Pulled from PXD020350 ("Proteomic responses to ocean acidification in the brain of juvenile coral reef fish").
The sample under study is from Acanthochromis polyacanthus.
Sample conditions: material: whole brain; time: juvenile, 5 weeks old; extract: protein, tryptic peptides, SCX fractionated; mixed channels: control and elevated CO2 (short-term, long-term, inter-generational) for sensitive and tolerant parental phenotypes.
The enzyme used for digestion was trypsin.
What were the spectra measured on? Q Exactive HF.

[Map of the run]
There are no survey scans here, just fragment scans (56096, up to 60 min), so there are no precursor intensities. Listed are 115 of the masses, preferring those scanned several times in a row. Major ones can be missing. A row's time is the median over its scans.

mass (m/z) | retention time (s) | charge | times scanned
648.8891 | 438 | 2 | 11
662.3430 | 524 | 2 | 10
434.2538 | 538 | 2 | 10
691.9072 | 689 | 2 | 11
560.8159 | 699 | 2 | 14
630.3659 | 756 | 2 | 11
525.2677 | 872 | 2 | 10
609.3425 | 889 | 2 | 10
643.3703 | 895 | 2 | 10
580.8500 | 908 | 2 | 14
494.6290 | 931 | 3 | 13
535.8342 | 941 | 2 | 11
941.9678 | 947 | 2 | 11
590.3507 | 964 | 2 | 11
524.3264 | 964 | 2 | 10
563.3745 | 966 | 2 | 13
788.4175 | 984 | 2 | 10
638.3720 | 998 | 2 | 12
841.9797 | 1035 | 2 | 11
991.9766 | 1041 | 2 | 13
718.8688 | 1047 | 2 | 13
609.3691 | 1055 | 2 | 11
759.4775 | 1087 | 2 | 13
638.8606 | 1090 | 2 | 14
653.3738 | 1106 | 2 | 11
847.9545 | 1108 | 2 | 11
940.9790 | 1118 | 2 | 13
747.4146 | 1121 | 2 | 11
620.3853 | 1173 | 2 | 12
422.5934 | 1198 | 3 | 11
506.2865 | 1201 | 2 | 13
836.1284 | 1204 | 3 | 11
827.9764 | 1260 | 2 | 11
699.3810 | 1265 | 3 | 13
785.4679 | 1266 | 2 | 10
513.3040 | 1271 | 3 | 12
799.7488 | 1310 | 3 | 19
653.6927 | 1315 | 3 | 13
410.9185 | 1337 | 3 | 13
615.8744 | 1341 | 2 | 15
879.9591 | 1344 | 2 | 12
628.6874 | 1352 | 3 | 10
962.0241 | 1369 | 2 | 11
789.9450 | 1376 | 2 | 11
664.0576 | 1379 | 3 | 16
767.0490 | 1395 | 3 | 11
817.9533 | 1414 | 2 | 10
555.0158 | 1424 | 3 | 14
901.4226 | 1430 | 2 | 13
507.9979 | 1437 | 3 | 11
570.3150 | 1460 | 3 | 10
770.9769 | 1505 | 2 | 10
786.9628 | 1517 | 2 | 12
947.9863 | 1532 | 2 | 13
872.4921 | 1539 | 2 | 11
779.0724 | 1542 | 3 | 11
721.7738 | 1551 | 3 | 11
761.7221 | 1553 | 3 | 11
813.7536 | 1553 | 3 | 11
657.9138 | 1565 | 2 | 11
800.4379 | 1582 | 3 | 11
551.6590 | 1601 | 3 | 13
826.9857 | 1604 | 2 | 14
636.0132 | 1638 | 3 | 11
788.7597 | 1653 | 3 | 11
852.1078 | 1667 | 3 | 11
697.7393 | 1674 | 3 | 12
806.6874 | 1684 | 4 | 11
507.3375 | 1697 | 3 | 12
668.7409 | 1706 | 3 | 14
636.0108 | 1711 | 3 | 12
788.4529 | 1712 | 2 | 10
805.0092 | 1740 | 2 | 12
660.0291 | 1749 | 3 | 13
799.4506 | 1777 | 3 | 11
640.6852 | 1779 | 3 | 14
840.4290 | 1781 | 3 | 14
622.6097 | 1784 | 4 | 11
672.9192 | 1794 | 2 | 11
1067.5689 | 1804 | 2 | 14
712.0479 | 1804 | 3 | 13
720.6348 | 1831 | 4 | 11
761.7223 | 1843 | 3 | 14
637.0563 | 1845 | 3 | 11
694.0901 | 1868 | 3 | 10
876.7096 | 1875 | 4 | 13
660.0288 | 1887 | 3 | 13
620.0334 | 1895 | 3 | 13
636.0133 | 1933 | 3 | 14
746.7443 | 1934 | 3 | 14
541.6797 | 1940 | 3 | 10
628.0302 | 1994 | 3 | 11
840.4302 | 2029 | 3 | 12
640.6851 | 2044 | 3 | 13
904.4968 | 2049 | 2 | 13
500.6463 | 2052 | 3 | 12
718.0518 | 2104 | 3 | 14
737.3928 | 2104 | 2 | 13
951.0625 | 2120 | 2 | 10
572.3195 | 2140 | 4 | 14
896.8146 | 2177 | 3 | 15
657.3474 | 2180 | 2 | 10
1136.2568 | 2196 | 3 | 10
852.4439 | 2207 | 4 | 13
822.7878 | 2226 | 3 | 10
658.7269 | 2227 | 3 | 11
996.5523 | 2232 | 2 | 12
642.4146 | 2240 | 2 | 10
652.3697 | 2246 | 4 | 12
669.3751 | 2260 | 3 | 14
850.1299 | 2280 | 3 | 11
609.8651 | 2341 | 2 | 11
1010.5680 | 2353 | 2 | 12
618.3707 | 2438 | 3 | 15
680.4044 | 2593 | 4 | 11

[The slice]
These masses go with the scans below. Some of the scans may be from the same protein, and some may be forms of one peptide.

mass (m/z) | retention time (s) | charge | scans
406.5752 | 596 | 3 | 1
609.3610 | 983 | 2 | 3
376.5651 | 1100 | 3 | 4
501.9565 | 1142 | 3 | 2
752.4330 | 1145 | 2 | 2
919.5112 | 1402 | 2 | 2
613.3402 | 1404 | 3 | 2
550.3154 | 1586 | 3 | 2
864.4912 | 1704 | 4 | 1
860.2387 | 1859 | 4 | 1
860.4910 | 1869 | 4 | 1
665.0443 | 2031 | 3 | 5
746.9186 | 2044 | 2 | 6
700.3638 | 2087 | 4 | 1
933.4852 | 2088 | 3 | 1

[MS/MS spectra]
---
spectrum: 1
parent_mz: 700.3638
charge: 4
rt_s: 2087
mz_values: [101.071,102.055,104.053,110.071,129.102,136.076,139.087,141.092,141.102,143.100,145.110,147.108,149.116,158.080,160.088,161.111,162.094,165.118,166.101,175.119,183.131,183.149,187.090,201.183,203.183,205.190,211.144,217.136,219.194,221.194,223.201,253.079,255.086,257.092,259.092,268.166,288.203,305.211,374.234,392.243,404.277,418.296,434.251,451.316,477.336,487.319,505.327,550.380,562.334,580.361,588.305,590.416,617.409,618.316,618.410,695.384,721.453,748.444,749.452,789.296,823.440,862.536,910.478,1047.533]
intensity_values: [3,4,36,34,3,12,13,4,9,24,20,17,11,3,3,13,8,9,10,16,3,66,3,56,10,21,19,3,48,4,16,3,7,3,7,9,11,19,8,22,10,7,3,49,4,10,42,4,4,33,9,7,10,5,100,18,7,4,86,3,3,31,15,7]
Interpretation: (+304.21)-SIIMLPIGGFDDGMHSQN(+0.98)EK(+304.21) - very high, 98%
From: Carnosine dipeptidase 1 (A0A3Q1G7V7)
Marked peaks:
  618.410 b3
  749.452 b4
  183.149 int. LP-CO
  451.316 y1
  505.327 b2
  104.053 Imm-M
  110.071 Imm-H
  580.361 y2
  862.536 b5
  392.243 b1
  305.211 cleaved tag
  211.144 int. LP
  695.384 y3
  910.478 y5
  487.319 b2-H2O
  268.166 int. PIG
  721.453 a4
  590.416 a3
  1047.533 y6
  102.055 Imm-E
  477.336 a2
  823.440 y4
  101.071 Imm-Q

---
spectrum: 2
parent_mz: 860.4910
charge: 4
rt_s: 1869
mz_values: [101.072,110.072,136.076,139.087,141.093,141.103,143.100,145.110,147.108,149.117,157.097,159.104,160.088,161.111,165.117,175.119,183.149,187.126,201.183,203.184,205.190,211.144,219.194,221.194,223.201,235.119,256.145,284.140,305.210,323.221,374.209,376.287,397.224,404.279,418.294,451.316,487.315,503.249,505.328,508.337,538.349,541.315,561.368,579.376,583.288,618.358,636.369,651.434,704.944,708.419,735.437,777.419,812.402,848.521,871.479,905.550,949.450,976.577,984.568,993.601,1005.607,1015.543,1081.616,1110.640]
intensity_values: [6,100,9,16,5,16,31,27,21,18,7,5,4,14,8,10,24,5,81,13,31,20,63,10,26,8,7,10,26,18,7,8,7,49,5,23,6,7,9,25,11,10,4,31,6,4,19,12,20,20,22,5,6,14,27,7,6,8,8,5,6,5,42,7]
Interpretation: (+304.21)-VTMVIGAK(+304.21)PWLADTQHPLYEAGK(+304.21) with an M+1 precursor - very high, 99%
From: Carnosine dipeptidase 1 (A0A3Q1G7V7)
Marked peaks:
  110.072 Imm-H
  404.279 b1
  1081.616 y7
  579.376 y3
  871.479 y5
  305.210 cleaved tag
  508.337 y2
  183.149 int. PL-CO
  451.316 y1
  735.437 b4
  211.144 int. PL
  704.944 b8²⁺
  708.419 y4
  636.369 b3
  848.521 b5
  541.315 y7²⁺
  284.140 int. PW
  505.328 b2
  136.076 Imm-Y
  976.577 b7
  984.568 y6
  376.287 a1
  235.119 int. HP
  905.550 b6
  256.145 int. PW-CO
  397.224 int. PWL
  374.209 int. PLY
  1110.640 b15²⁺
  503.249 int. PLYE
  101.072 Imm-Q
  583.288 int. PWLAD
  487.315 b2-H2O
  1015.543 y15²⁺
  618.358 b3-H2O
  561.368 y3-H2O

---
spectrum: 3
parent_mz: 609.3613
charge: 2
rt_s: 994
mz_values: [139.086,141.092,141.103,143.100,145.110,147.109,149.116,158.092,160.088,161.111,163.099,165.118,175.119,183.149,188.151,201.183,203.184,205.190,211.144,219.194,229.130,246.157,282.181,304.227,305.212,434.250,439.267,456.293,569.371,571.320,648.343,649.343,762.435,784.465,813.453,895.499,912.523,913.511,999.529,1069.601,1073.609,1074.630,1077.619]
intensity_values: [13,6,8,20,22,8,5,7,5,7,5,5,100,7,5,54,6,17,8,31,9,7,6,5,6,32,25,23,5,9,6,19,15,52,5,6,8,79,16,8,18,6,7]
Interpretation: (+304.21)-EGGTIPIAR - very high, 99%
From: Carnosine dipeptidase 1 (A0A3Q1G7V7)
Marked peaks:
  175.119 y1
  784.465 y8
  434.250 b1
  439.267 y4-NH3
  456.293 y4
  649.343 b4
  762.435 b5
  229.130 y2-NH3
  211.144 int. IP
  183.149 int. IP-CO
  246.157 y2
  158.092 y1-NH3
  282.181 int. PIA
  305.212 cleaved tag
  569.371 y5

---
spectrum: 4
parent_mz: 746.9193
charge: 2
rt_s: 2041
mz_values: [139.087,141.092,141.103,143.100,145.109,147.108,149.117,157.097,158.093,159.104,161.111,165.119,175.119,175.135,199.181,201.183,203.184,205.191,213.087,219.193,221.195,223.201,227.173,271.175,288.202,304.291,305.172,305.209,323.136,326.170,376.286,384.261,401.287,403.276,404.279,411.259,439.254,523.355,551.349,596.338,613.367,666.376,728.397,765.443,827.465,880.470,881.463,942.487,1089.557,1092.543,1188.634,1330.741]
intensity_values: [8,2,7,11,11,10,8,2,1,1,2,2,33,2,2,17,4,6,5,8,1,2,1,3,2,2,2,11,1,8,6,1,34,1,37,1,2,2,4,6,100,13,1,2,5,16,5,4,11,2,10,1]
Interpretation: (+304.21)-VFDVDPDLIR - very high, 99%
From: Carnosine dipeptidase 1 (A0A3Q1G7V7)
Marked peaks:
  613.367 y5
  404.279 b1
  401.287 y3
  175.119 y1
  880.470 b5
  666.376 b3
  1089.557 y9
  326.170 int. PDL
  376.286 a1
  596.338 y5-NH3
  213.087 int. DP
  827.465 y7
  551.349 b2
  942.487 y8
  271.175 y2-NH3
  523.355 a2
  765.443 b4
  288.202 y2
  439.254 int. PDLI
  199.181 int. LI-CO
  1092.543 b7
  158.093 y1-NH3
  227.173 int. LI
  384.261 y3-NH3
  728.397 y6

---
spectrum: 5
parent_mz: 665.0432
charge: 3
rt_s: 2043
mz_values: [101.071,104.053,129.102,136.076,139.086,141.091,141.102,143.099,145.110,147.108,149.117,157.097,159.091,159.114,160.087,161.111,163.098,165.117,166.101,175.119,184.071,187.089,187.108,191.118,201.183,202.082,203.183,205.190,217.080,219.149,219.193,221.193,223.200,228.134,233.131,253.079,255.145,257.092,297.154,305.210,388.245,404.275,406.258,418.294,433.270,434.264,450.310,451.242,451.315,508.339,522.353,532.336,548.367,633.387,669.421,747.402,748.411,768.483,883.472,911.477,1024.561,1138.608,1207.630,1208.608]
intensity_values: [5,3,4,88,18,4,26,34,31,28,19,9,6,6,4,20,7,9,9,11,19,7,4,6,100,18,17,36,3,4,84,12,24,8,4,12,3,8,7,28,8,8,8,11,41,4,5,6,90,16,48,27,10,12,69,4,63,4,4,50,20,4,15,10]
Interpretation: (+304.21)-QVTDYLNSVFAK(+304.21) - very high, 99%
From: Carnosine dipeptidase 1 (A0A3Q1G7V7)
Marked peaks:
  451.315 y1
  136.076 Imm-Y
  669.421 y3
  748.411 b4
  911.477 b5
  522.353 y2
  433.270 b1
  305.210 cleaved tag
  532.336 b2
  1024.561 b6
  184.071 int. NS-H2O
  202.082 int. NS
  1207.630 b8-H2O
  633.387 b3
  1208.608 b8-NH3
  228.134 int. LN
  159.114 int. SV-CO
  101.071 Imm-Q
  187.108 int. SV
  768.483 y4
  1138.608 b7
  217.080 int. TD

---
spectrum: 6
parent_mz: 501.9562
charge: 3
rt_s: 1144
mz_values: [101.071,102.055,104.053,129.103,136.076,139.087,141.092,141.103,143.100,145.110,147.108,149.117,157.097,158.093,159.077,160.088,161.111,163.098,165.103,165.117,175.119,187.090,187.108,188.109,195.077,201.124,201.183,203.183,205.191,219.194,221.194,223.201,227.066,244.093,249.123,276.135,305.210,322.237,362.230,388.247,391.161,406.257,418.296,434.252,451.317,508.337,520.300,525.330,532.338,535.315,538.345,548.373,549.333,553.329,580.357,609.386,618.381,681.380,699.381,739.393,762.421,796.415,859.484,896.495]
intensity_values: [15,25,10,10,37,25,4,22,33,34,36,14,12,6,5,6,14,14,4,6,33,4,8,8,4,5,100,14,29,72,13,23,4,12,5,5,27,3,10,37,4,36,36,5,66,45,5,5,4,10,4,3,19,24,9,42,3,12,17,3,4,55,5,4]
Interpretation: (+304.21)-TFQDVTGK(+304.21) - very high, 99%
From: Carnosine dipeptidase 1 (A0A3Q1G7V7)
Marked peaks:
  451.317 y1
  796.415 b4
  508.337 y2
  609.386 y3
  406.257 b1
  305.210 cleaved tag
  553.329 b2
  101.071 Imm-Q
  681.380 b3
  535.315 b2-H2O
  525.330 a2
  391.161 int. FQD

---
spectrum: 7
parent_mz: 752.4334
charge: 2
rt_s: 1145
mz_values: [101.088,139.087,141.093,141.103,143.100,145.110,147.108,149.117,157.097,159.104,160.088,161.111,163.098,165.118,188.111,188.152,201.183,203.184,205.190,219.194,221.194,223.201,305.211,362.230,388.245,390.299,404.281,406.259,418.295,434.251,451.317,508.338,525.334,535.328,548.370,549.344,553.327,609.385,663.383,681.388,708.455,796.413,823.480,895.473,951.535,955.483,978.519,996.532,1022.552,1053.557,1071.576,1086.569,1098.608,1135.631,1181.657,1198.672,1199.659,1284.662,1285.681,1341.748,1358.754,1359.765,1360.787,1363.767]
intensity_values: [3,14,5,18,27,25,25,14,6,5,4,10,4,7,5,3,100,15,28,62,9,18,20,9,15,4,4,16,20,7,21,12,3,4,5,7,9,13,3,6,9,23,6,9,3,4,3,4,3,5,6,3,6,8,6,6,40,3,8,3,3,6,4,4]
The same neutral mass as scan 6, at another charge and at about the same time. Shared peaks include that scan's b1, b2, b3, b4, y1, y2 and y3.
Interpretation: (+304.21)-TFQDVTGK(+304.21) - very high, 99%
From: Carnosine dipeptidase 1 (A0A3Q1G7V7)
Marked peaks:
  796.413 b4
  451.317 y1
  305.211 cleaved tag
  406.259 b1
  609.385 y3
  508.338 y2
  553.327 b2
  895.473 b5
  708.455 y4
  1098.608 y7
  681.388 b3
  823.480 y5
  1053.557 b7
  996.532 b6
  951.535 y6
  978.519 b6-H2O
  525.334 a2

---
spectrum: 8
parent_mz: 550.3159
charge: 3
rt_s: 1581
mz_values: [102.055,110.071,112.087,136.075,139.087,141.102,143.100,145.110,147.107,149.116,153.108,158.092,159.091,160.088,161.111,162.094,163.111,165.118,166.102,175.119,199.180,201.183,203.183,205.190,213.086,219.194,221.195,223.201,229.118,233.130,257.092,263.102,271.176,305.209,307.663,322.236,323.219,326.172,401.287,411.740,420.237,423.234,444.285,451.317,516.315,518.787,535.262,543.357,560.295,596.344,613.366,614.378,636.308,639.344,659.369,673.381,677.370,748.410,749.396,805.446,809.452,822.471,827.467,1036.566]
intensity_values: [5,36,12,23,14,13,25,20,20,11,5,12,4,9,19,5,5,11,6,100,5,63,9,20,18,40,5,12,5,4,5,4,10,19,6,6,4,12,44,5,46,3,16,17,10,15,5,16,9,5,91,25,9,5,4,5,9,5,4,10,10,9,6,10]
Compared with scan 4, this peptide measures about 156.10 Da heavier. Shared peaks include scan 4's y1, y3, y5 and y7. Shifted by that mass: scan 4's b3 to 822.471 (b4 here), b5 to 1036.566 (b6 here).
Interpretation: (+304.21)-RVFDVDPDLIR - very high, 99%
From: Carnosine dipeptidase 1 (A0A3Q1G7V7)
Marked peaks:
  175.119 y1
  613.366 y5
  401.287 y3
  543.357 b2-NH3
  518.787 b6²⁺
  326.172 int. PDL
  158.092 y1-NH3
  112.087 Imm-R-NH3
  271.176 y2-NH3
  1036.566 b6
  805.446 b4-NH3
  516.315 y4
  809.452 y7-H2O
  822.471 b4
  827.467 y7
  596.344 y5-NH3
  411.740 b4²⁺

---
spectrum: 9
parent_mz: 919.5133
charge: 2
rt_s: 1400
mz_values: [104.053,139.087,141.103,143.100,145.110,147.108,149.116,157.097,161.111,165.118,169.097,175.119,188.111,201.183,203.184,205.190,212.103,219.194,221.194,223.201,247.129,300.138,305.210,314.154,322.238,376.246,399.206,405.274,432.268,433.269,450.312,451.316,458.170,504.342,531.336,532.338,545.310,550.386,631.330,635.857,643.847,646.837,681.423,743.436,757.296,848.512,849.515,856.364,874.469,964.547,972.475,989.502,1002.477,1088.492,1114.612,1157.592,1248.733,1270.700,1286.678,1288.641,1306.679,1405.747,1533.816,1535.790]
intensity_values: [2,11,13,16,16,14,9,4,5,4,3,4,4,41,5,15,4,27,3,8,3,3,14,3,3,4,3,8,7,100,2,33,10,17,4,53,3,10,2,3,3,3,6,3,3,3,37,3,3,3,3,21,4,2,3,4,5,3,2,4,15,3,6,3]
Interpretation: (+304.21)-QVPNMDPAMVK(+304.21) - very high, 99%
From: Carnosine dipeptidase 1 (A0A3Q1G7V7)
Marked peaks:
  433.269 b1
  532.338 b2
  849.515 y5
  451.316 y1
  989.502 b6
  504.342 a2
  1306.679 y9
  305.210 cleaved tag
  141.103 int. PA-CO
  550.386 y2
  458.170 int. PNMD
  405.274 a1
  681.423 y3
  1288.641 b9
  1157.592 b8
  212.103 int. PN
  169.097 int. PA
  300.138 int. PAM
  399.206 int. PAMV
  743.436 b4
  1405.747 y10
  972.475 b6-NH3
  964.547 y6
  874.469 b5
  104.053 Imm-M

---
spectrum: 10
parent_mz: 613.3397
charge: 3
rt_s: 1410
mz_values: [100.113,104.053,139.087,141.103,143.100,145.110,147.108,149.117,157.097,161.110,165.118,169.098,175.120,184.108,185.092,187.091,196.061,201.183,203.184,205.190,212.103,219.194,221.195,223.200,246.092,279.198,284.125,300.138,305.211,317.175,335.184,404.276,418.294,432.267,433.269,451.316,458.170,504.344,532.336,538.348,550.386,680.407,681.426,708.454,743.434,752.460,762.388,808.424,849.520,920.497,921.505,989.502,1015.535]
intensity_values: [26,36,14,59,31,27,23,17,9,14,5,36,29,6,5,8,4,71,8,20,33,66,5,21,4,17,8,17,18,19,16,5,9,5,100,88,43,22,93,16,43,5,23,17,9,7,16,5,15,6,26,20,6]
The same neutral mass as scan 9, in a different charge state and at about the same time. Recurring here: that scan's b1, b2, b4, b6, y1, y2, y3 and y5.
Interpretation: (+304.21)-QVPNMDPAMVK(+304.21) - very high, 99%
From: Carnosine dipeptidase 1 (A0A3Q1G7V7)
Marked peaks:
  433.269 b1
  532.336 b2
  451.316 y1
  550.386 y2
  458.170 int. PNMD
  104.053 Imm-M
  681.426 y3
  504.344 a2
  989.502 b6
  305.211 cleaved tag
  300.138 int. PAM
  849.520 y5
  743.434 b4
  284.125 int. DPA
  752.460 y4

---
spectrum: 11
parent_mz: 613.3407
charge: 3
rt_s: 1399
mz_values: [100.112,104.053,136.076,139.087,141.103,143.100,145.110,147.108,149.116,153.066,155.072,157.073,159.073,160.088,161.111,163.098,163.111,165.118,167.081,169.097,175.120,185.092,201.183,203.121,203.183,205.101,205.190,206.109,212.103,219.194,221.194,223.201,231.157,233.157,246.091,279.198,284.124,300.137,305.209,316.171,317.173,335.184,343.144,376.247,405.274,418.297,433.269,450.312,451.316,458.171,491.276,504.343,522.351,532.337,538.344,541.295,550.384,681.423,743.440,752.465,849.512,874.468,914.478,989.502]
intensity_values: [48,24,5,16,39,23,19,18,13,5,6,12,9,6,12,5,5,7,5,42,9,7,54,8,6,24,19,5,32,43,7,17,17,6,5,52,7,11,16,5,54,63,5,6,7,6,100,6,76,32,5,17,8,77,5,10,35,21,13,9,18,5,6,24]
Same precursor as scan 10 and at about the same time. The peaks in common include scan 10's b1, b2, b6, y1, y2, y3, y4 and y5.
Interpretation: (+304.21)-QVPNMDPAMVK(+304.21) - very high, 99%
From: Carnosine dipeptidase 1 (A0A3Q1G7V7)
Marked peaks:
  433.269 b1
  532.337 b2
  451.316 y1
  550.384 y2
  458.171 int. PNMD
  104.053 Imm-M
  989.502 b6
  681.423 y3
  849.512 y5
  504.343 a2
  305.209 cleaved tag
  300.137 int. PAM
  752.465 y4
  405.274 a1
  284.124 int. DPA
  343.144 int. PNM
  874.468 b5

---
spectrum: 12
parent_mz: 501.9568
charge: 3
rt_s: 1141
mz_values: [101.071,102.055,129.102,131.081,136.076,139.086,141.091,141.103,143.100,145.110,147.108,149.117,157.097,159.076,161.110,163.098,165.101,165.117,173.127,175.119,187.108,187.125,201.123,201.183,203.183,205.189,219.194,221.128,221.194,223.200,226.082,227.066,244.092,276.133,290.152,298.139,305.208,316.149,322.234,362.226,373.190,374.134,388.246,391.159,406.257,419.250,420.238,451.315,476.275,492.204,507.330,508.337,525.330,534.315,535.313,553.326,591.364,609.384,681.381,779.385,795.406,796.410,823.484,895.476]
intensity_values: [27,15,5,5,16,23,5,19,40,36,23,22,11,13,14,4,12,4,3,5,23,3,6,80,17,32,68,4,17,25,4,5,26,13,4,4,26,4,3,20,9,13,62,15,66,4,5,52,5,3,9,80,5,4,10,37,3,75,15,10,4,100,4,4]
Same precursor as scan 6 and at about the same time. The peaks in common include scan 6's b1, b2, b3, b4, y1, y2 and y3.
Interpretation: (+304.21)-TFQDVTGK(+304.21) - very high, 99%
From: Carnosine dipeptidase 1 (A0A3Q1G7V7)
Marked peaks:
  796.410 b4
  508.337 y2
  609.384 y3
  406.257 b1
  451.315 y1
  553.326 b2
  101.071 Imm-Q
  681.381 b3
  391.159 int. FQD
  779.385 b4-NH3
  535.313 b2-H2O
  476.275 y6²⁺
  525.330 a2
  823.484 y5
  316.149 int. DVT
  895.476 b5
  298.139 int. DVT-H2O

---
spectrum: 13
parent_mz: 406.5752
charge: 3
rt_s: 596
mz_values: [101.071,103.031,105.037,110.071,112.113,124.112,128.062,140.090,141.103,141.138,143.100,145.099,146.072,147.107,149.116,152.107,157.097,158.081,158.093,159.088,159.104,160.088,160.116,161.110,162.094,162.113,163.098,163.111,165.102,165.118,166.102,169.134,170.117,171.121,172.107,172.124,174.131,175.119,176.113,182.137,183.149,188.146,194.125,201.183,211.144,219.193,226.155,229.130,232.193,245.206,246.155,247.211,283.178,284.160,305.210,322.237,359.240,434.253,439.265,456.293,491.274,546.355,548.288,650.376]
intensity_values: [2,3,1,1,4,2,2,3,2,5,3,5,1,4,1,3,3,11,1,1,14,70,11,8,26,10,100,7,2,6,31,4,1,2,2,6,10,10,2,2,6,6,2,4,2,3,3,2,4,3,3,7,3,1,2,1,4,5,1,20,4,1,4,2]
Same neutral mass as scan 3, at another charge, but 7 min earlier. Recurring here: scan 3's b1, y1, y2 and y4.
Interpretation: (+304.21)-EGGTIPIAR - high, 90%
From: Carnosine dipeptidase 1 (A0A3Q1G7V7)
Marked peaks:
  456.293 y4
  175.119 y1
  434.253 b1
  359.240 y3
  491.274 b2
  548.288 b3
  246.155 y2
  229.130 y2-NH3
  305.210 cleaved tag
  158.093 y1-NH3
  439.265 y4-NH3

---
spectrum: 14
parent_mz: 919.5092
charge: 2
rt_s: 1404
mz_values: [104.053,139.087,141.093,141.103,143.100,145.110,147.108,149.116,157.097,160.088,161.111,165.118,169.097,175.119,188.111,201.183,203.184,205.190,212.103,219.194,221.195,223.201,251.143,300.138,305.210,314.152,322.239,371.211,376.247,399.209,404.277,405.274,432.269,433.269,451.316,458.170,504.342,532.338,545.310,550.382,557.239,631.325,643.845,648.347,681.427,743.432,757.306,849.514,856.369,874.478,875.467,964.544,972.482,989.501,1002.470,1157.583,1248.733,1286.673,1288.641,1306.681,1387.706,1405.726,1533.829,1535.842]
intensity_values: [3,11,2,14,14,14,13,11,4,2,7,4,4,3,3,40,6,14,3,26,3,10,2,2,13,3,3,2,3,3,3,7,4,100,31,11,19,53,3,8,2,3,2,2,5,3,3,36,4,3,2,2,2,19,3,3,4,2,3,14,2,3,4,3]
The same neutral mass as scan 11, in a different charge state and at about the same time. Shared peaks include scan 11's b1, b2, b5, b6, y1, y2, y3 and y5.
Interpretation: (+304.21)-QVPNMDPAMVK(+304.21) - very high, 99%
From: Carnosine dipeptidase 1 (A0A3Q1G7V7)
Marked peaks:
  433.269 b1
  532.338 b2
  849.514 y5
  451.316 y1
  504.342 a2
  989.501 b6
  1306.681 y9
  141.103 int. PA-CO
  305.210 cleaved tag
  458.170 int. PNMD
  550.382 y2
  405.274 a1
  681.427 y3
  169.097 int. PA
  104.053 Imm-M
  874.478 b5
  212.103 int. PN
  1157.583 b8
  743.432 b4
  1288.641 b9
  1405.726 y10
  964.544 y6
  300.138 int. PAM
  1387.706 b10
  972.482 b6-NH3

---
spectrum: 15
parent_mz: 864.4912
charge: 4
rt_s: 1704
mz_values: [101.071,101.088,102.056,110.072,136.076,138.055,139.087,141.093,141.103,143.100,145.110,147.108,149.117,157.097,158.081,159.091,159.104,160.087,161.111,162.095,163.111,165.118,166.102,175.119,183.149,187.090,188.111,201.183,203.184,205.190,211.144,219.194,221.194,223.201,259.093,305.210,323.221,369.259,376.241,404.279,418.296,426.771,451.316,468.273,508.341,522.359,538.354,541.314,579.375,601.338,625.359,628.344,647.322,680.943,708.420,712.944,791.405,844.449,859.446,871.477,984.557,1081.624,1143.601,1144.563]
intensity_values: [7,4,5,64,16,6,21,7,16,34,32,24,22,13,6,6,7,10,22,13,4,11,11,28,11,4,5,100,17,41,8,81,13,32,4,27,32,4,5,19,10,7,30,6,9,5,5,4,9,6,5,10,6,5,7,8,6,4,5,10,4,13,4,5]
Interpretation: (+304.21)-VTM(+15.99)VIGAK(+304.21)PWLADTQHPLYEAGK(+304.21) with an M+1 precursor - high, 90%
From: Carnosine dipeptidase 1 (A0A3Q1G7V7)
Marked peaks:
  110.072 Imm-H
  451.316 y1
  305.210 cleaved tag
  404.279 b1
  136.076 Imm-Y
  1081.624 y7
  871.477 y5
  508.341 y2
  579.375 y3
  712.944 b8²⁺
  101.071 Imm-Q
  708.420 y4
  159.091 Imm-W
  601.338 y8-NH3²⁺
  102.056 Imm-E
  541.314 y7²⁺
  984.557 y6

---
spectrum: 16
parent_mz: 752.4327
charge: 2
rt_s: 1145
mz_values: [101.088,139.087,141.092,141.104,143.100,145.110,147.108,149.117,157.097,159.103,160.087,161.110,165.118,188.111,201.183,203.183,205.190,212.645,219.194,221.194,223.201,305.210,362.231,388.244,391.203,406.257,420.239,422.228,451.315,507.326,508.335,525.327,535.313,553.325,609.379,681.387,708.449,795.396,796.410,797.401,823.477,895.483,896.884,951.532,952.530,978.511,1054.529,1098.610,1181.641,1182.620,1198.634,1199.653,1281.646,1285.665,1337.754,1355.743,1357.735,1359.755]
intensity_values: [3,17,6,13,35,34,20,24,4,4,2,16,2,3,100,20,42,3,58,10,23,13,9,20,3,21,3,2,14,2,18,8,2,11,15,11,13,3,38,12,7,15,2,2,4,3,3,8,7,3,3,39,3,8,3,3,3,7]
The same precursor as scan 7 and at about the same time. The peaks in common include scan 7's b5, y1, y2, y3, y4, y5, y6 and y7.
Interpretation: (+304.21)-TFQDVTGK(+304.21) - very high, 99%
From: Carnosine dipeptidase 1 (A0A3Q1G7V7)
Marked peaks:
  796.410 b4
  406.257 b1
  508.335 y2
  609.379 y3
  895.483 b5
  451.315 y1
  305.210 cleaved tag
  708.449 y4
  553.325 b2
  681.387 b3
  1098.610 y7
  525.327 a2
  823.477 y5
  978.511 b6-H2O
  951.532 y6
  535.313 b2-H2O

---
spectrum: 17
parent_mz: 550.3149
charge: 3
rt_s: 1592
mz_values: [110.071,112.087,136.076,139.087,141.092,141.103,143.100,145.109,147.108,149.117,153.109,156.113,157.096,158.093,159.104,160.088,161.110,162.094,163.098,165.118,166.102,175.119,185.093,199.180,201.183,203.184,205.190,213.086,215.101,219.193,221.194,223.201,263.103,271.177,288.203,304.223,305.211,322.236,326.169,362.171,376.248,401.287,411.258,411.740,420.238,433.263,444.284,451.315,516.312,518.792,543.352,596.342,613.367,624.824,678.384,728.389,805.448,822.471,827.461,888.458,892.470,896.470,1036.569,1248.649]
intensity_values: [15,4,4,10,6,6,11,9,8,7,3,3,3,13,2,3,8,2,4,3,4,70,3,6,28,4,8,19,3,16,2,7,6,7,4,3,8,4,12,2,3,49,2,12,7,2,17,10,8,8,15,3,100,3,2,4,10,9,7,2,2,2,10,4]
The same precursor as scan 8 and at about the same time. Shared peaks include that scan's b4²⁺, b6, b6²⁺, y1, y3, y4, y5 and y7.
Interpretation: (+304.21)-RVFDVDPDLIR - very high, 99%
From: Carnosine dipeptidase 1 (A0A3Q1G7V7)
Marked peaks:
  613.367 y5
  175.119 y1
  401.287 y3
  213.086 int. DP
  543.352 b2-NH3
  158.093 y1-NH3
  411.740 b4²⁺
  326.169 int. PDL
  1036.569 b6
  805.448 b4-NH3
  822.471 b4
  518.792 b6²⁺
  516.312 y4
  305.211 cleaved tag
  827.461 y7
  271.177 y2-NH3
  263.103 int. FD
  288.203 y2
  728.389 y6
  1248.649 b8
  112.087 Imm-R-NH3
  185.093 int. DP-CO
  596.342 y5-NH3
  624.824 b8²⁺
  215.101 int. DV
  362.171 int. VFD

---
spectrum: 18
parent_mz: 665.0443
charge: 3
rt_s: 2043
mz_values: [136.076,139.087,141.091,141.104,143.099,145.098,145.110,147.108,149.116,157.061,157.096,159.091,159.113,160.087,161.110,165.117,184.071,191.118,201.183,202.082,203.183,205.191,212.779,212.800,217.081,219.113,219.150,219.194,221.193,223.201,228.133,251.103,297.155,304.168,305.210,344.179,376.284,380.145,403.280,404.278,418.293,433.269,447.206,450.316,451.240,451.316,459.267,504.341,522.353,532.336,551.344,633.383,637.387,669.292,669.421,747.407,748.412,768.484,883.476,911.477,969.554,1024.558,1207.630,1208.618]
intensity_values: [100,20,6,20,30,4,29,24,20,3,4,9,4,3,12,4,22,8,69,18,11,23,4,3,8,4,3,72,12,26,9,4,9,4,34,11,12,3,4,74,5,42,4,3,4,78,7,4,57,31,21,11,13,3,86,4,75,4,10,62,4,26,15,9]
Same precursor as scan 5 and at about the same time. Shared peaks include that scan's b3, b4, b5, b6, y1, y2, y3 and y4.
Interpretation: (+304.21)-QVTDYLNSVFAK(+304.21) - very high, 99%
From: Carnosine dipeptidase 1 (A0A3Q1G7V7)
Marked peaks:
  136.076 Imm-Y
  669.421 y3
  451.316 y1
  748.412 b4
  911.477 b5
  522.353 y2
  433.269 b1
  305.210 cleaved tag
  532.336 b2
  1024.558 b6
  184.071 int. NS-H2O
  202.082 int. NS
  1207.630 b8-H2O
  633.383 b3
  883.476 a5
  228.133 int. LN
  191.118 int. FA-CO
  217.081 int. TD
  768.484 y4
  219.113 int. FA
  969.554 y6
  504.341 a2
  380.145 int. TDY

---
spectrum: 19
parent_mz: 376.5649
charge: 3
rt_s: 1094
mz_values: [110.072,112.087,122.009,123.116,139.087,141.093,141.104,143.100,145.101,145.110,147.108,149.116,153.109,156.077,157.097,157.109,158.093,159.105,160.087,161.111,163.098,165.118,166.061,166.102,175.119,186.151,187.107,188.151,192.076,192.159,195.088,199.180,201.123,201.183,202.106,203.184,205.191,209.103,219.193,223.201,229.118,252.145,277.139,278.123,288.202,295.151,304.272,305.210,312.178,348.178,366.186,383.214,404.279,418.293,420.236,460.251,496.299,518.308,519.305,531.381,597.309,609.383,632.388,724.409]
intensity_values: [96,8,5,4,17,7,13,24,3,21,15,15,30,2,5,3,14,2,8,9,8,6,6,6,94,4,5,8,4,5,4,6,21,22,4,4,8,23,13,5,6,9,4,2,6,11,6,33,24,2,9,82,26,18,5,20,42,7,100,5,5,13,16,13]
Interpretation: (+304.21)-VDLLAHR - very high, 99%
From: Carnosine dipeptidase 1 (A0A3Q1G7V7)
Marked peaks:
  519.305 b2
  110.072 Imm-H
  175.119 y1
  383.214 y3
  496.299 y4
  305.210 cleaved tag
  404.279 b1
  312.178 y2
  209.103 int. AH
  201.123 int. DL-CO
  632.388 b3
  158.093 y1-NH3
  724.409 y6
  609.383 y5
  295.151 y2-NH3
  366.186 y3-NH3
  112.087 Imm-R-NH3
  229.118 int. DL
  157.109 y1-H2O

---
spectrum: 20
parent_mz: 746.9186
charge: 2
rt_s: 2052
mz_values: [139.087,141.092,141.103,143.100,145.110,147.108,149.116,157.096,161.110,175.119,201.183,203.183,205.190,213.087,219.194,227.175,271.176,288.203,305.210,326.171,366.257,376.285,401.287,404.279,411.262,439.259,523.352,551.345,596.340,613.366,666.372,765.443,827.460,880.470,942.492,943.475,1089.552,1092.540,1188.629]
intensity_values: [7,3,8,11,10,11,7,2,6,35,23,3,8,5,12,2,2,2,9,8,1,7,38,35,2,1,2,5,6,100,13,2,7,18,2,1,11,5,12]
Same precursor as scan 4 and at about the same time. The peaks in common include scan 4's b7, y1, y2, y3, y5, y7, y8 and y9.
Interpretation: (+304.21)-VFDVDPDLIR - very high, 99%
From: Carnosine dipeptidase 1 (A0A3Q1G7V7)
Marked peaks:
  613.366 y5
  401.287 y3
  404.279 b1
  175.119 y1
  880.470 b5
  666.372 b3
  1089.552 y9
  305.210 cleaved tag
  326.171 int. PDL
  376.285 a1
  827.460 y7
  596.340 y5-NH3
  551.345 b2
  213.087 int. DP
  1092.540 b7
  271.176 y2-NH3
  227.175 int. LI
  288.203 y2
  765.443 b4
  942.492 y8
  523.352 a2

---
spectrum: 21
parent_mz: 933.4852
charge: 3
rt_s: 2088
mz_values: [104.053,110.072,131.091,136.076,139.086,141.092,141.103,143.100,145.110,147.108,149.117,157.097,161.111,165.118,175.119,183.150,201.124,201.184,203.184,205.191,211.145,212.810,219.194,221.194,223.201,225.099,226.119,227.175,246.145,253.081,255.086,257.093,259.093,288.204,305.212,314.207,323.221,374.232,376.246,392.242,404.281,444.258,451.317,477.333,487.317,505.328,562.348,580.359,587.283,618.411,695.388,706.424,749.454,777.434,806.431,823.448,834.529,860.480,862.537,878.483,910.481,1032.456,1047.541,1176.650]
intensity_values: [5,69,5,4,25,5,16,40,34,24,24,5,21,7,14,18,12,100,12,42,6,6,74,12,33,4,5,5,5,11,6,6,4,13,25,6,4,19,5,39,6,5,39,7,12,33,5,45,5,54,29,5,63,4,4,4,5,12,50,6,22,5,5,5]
The same neutral mass as scan 1, in a different charge state and at about the same time. Recurring here: that scan's b4, b5, y1, y2, y3, y4, y5 and y6.
Interpretation: (+304.21)-SIIMLPIGGFDDGMHSQN(+0.98)EK(+304.21) - very high, 99%
From: Carnosine dipeptidase 1 (A0A3Q1G7V7)
Marked peaks:
  110.072 Imm-H
  749.454 b4
  618.411 b3
  862.537 b5
  580.359 y2
  451.317 y1
  392.242 b1
  505.328 b2
  695.388 y3
  305.212 cleaved tag
  910.481 y5
  183.150 int. LP-CO
  487.317 b2-H2O
  477.333 a2
  211.145 int. LP
  562.348 y2-H2O
  104.053 Imm-M
  227.175 int. II
  1047.541 y6
  587.283 int. PIGGFD
  823.448 y4
  225.099 int. HS

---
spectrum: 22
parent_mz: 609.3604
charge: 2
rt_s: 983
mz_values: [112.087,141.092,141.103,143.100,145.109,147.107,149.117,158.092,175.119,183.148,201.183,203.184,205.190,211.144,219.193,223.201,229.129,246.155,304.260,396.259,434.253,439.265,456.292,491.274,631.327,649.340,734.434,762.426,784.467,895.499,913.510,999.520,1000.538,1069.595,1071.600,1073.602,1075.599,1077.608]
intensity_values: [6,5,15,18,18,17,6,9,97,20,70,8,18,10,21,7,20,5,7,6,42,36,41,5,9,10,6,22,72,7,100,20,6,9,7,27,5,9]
Same precursor as scan 3 and at about the same time. Recurring here: scan 3's b1, b4, b5, y1, y2, y4 and y8.
Interpretation: (+304.21)-EGGTIPIAR - very high, 99%
From: Carnosine dipeptidase 1 (A0A3Q1G7V7)
Marked peaks:
  175.119 y1
  784.467 y8
  434.253 b1
  456.292 y4
  439.265 y4-NH3
  762.426 b5
  229.129 y2-NH3
  183.148 int. IP-CO
  211.144 int. IP
  649.340 b4
  158.092 y1-NH3
  631.327 b4-H2O
  734.434 a5
  112.087 Imm-R-NH3
  246.155 y2
  491.274 b2

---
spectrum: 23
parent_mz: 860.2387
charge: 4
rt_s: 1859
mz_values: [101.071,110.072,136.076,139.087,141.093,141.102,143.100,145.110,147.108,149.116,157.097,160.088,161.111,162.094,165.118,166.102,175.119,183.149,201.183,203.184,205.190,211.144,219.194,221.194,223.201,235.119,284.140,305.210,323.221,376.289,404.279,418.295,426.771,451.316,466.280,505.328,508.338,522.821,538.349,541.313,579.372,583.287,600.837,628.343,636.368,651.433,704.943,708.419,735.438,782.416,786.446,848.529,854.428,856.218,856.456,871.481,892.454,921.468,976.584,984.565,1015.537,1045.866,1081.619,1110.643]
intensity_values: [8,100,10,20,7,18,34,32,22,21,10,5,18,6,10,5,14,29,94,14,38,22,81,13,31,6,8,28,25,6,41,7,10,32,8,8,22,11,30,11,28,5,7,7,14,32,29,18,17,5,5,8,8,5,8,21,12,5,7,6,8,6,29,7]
Interpretation: (+304.21)-VTMVIGAK(+304.21)PWLADTQHPLYEAGK(+304.21) - very high, 99%
From: Carnosine dipeptidase 1 (A0A3Q1G7V7)
Marked peaks:
  110.072 Imm-H
  404.279 b1
  451.316 y1
  704.943 b8²⁺
  1081.619 y7
  579.372 y3
  305.210 cleaved tag
  508.338 y2
  871.481 y5
  708.419 y4
  735.438 b4
  636.368 b3
  541.313 y7²⁺
  136.076 Imm-Y
  848.529 b5
  505.328 b2
  101.071 Imm-Q
  1015.537 y15²⁺
  976.584 b7
  600.837 y8-H2O²⁺
  1110.643 b15²⁺
  984.565 y6
  376.289 a1
  583.287 int. PWLAD
  786.446 b16³⁺

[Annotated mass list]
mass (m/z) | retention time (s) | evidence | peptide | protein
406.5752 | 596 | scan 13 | (+304.21)-EGGTIPIAR | Carnosine dipeptidase 1 (A0A3Q1G7V7)
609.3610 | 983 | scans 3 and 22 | (+304.21)-EGGTIPIAR | Carnosine dipeptidase 1 (A0A3Q1G7V7)
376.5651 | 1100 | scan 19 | (+304.21)-VDLLAHR | Carnosine dipeptidase 1 (A0A3Q1G7V7)
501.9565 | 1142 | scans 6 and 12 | (+304.21)-TFQDVTGK(+304.21) | Carnosine dipeptidase 1 (A0A3Q1G7V7)
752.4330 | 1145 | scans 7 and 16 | (+304.21)-TFQDVTGK(+304.21) | Carnosine dipeptidase 1 (A0A3Q1G7V7)
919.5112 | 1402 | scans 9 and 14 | (+304.21)-QVPNMDPAMVK(+304.21) | Carnosine dipeptidase 1 (A0A3Q1G7V7)
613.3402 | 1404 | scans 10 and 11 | (+304.21)-QVPNMDPAMVK(+304.21) | Carnosine dipeptidase 1 (A0A3Q1G7V7)
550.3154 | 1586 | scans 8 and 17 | (+304.21)-RVFDVDPDLIR | Carnosine dipeptidase 1 (A0A3Q1G7V7)
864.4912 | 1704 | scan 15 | (+304.21)-VTM(+15.99)VIGAK(+304.21)PWLADTQHPLYEAGK(+304.21) with an M+1 precursor | Carnosine dipeptidase 1 (A0A3Q1G7V7)
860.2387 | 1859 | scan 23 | (+304.21)-VTMVIGAK(+304.21)PWLADTQHPLYEAGK(+304.21) | Carnosine dipeptidase 1 (A0A3Q1G7V7)
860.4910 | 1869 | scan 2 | (+304.21)-VTMVIGAK(+304.21)PWLADTQHPLYEAGK(+304.21) with an M+1 precursor | Carnosine dipeptidase 1 (A0A3Q1G7V7)
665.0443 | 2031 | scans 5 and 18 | (+304.21)-QVTDYLNSVFAK(+304.21) | Carnosine dipeptidase 1 (A0A3Q1G7V7)
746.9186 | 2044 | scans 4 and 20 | (+304.21)-VFDVDPDLIR | Carnosine dipeptidase 1 (A0A3Q1G7V7)
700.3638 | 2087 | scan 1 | (+304.21)-SIIMLPIGGFDDGMHSQN(+0.98)EK(+304.21) | Carnosine dipeptidase 1 (A0A3Q1G7V7)
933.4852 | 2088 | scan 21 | (+304.21)-SIIMLPIGGFDDGMHSQN(+0.98)EK(+304.21) | Carnosine dipeptidase 1 (A0A3Q1G7V7)

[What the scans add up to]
- Scans 1, 2, 3, 4, 5, 6, 7, 8, 9, 10, 11, 12, 13, 14, 15, 16, 17, 18, 19, 20, 21, 22 and 23: 9 peptides of Carnosine dipeptidase 1 (A0A3Q1G7V7). These scans cover residues 318-324, 360-370, 372-383, 392-414 and 419-466 of its 494 residues.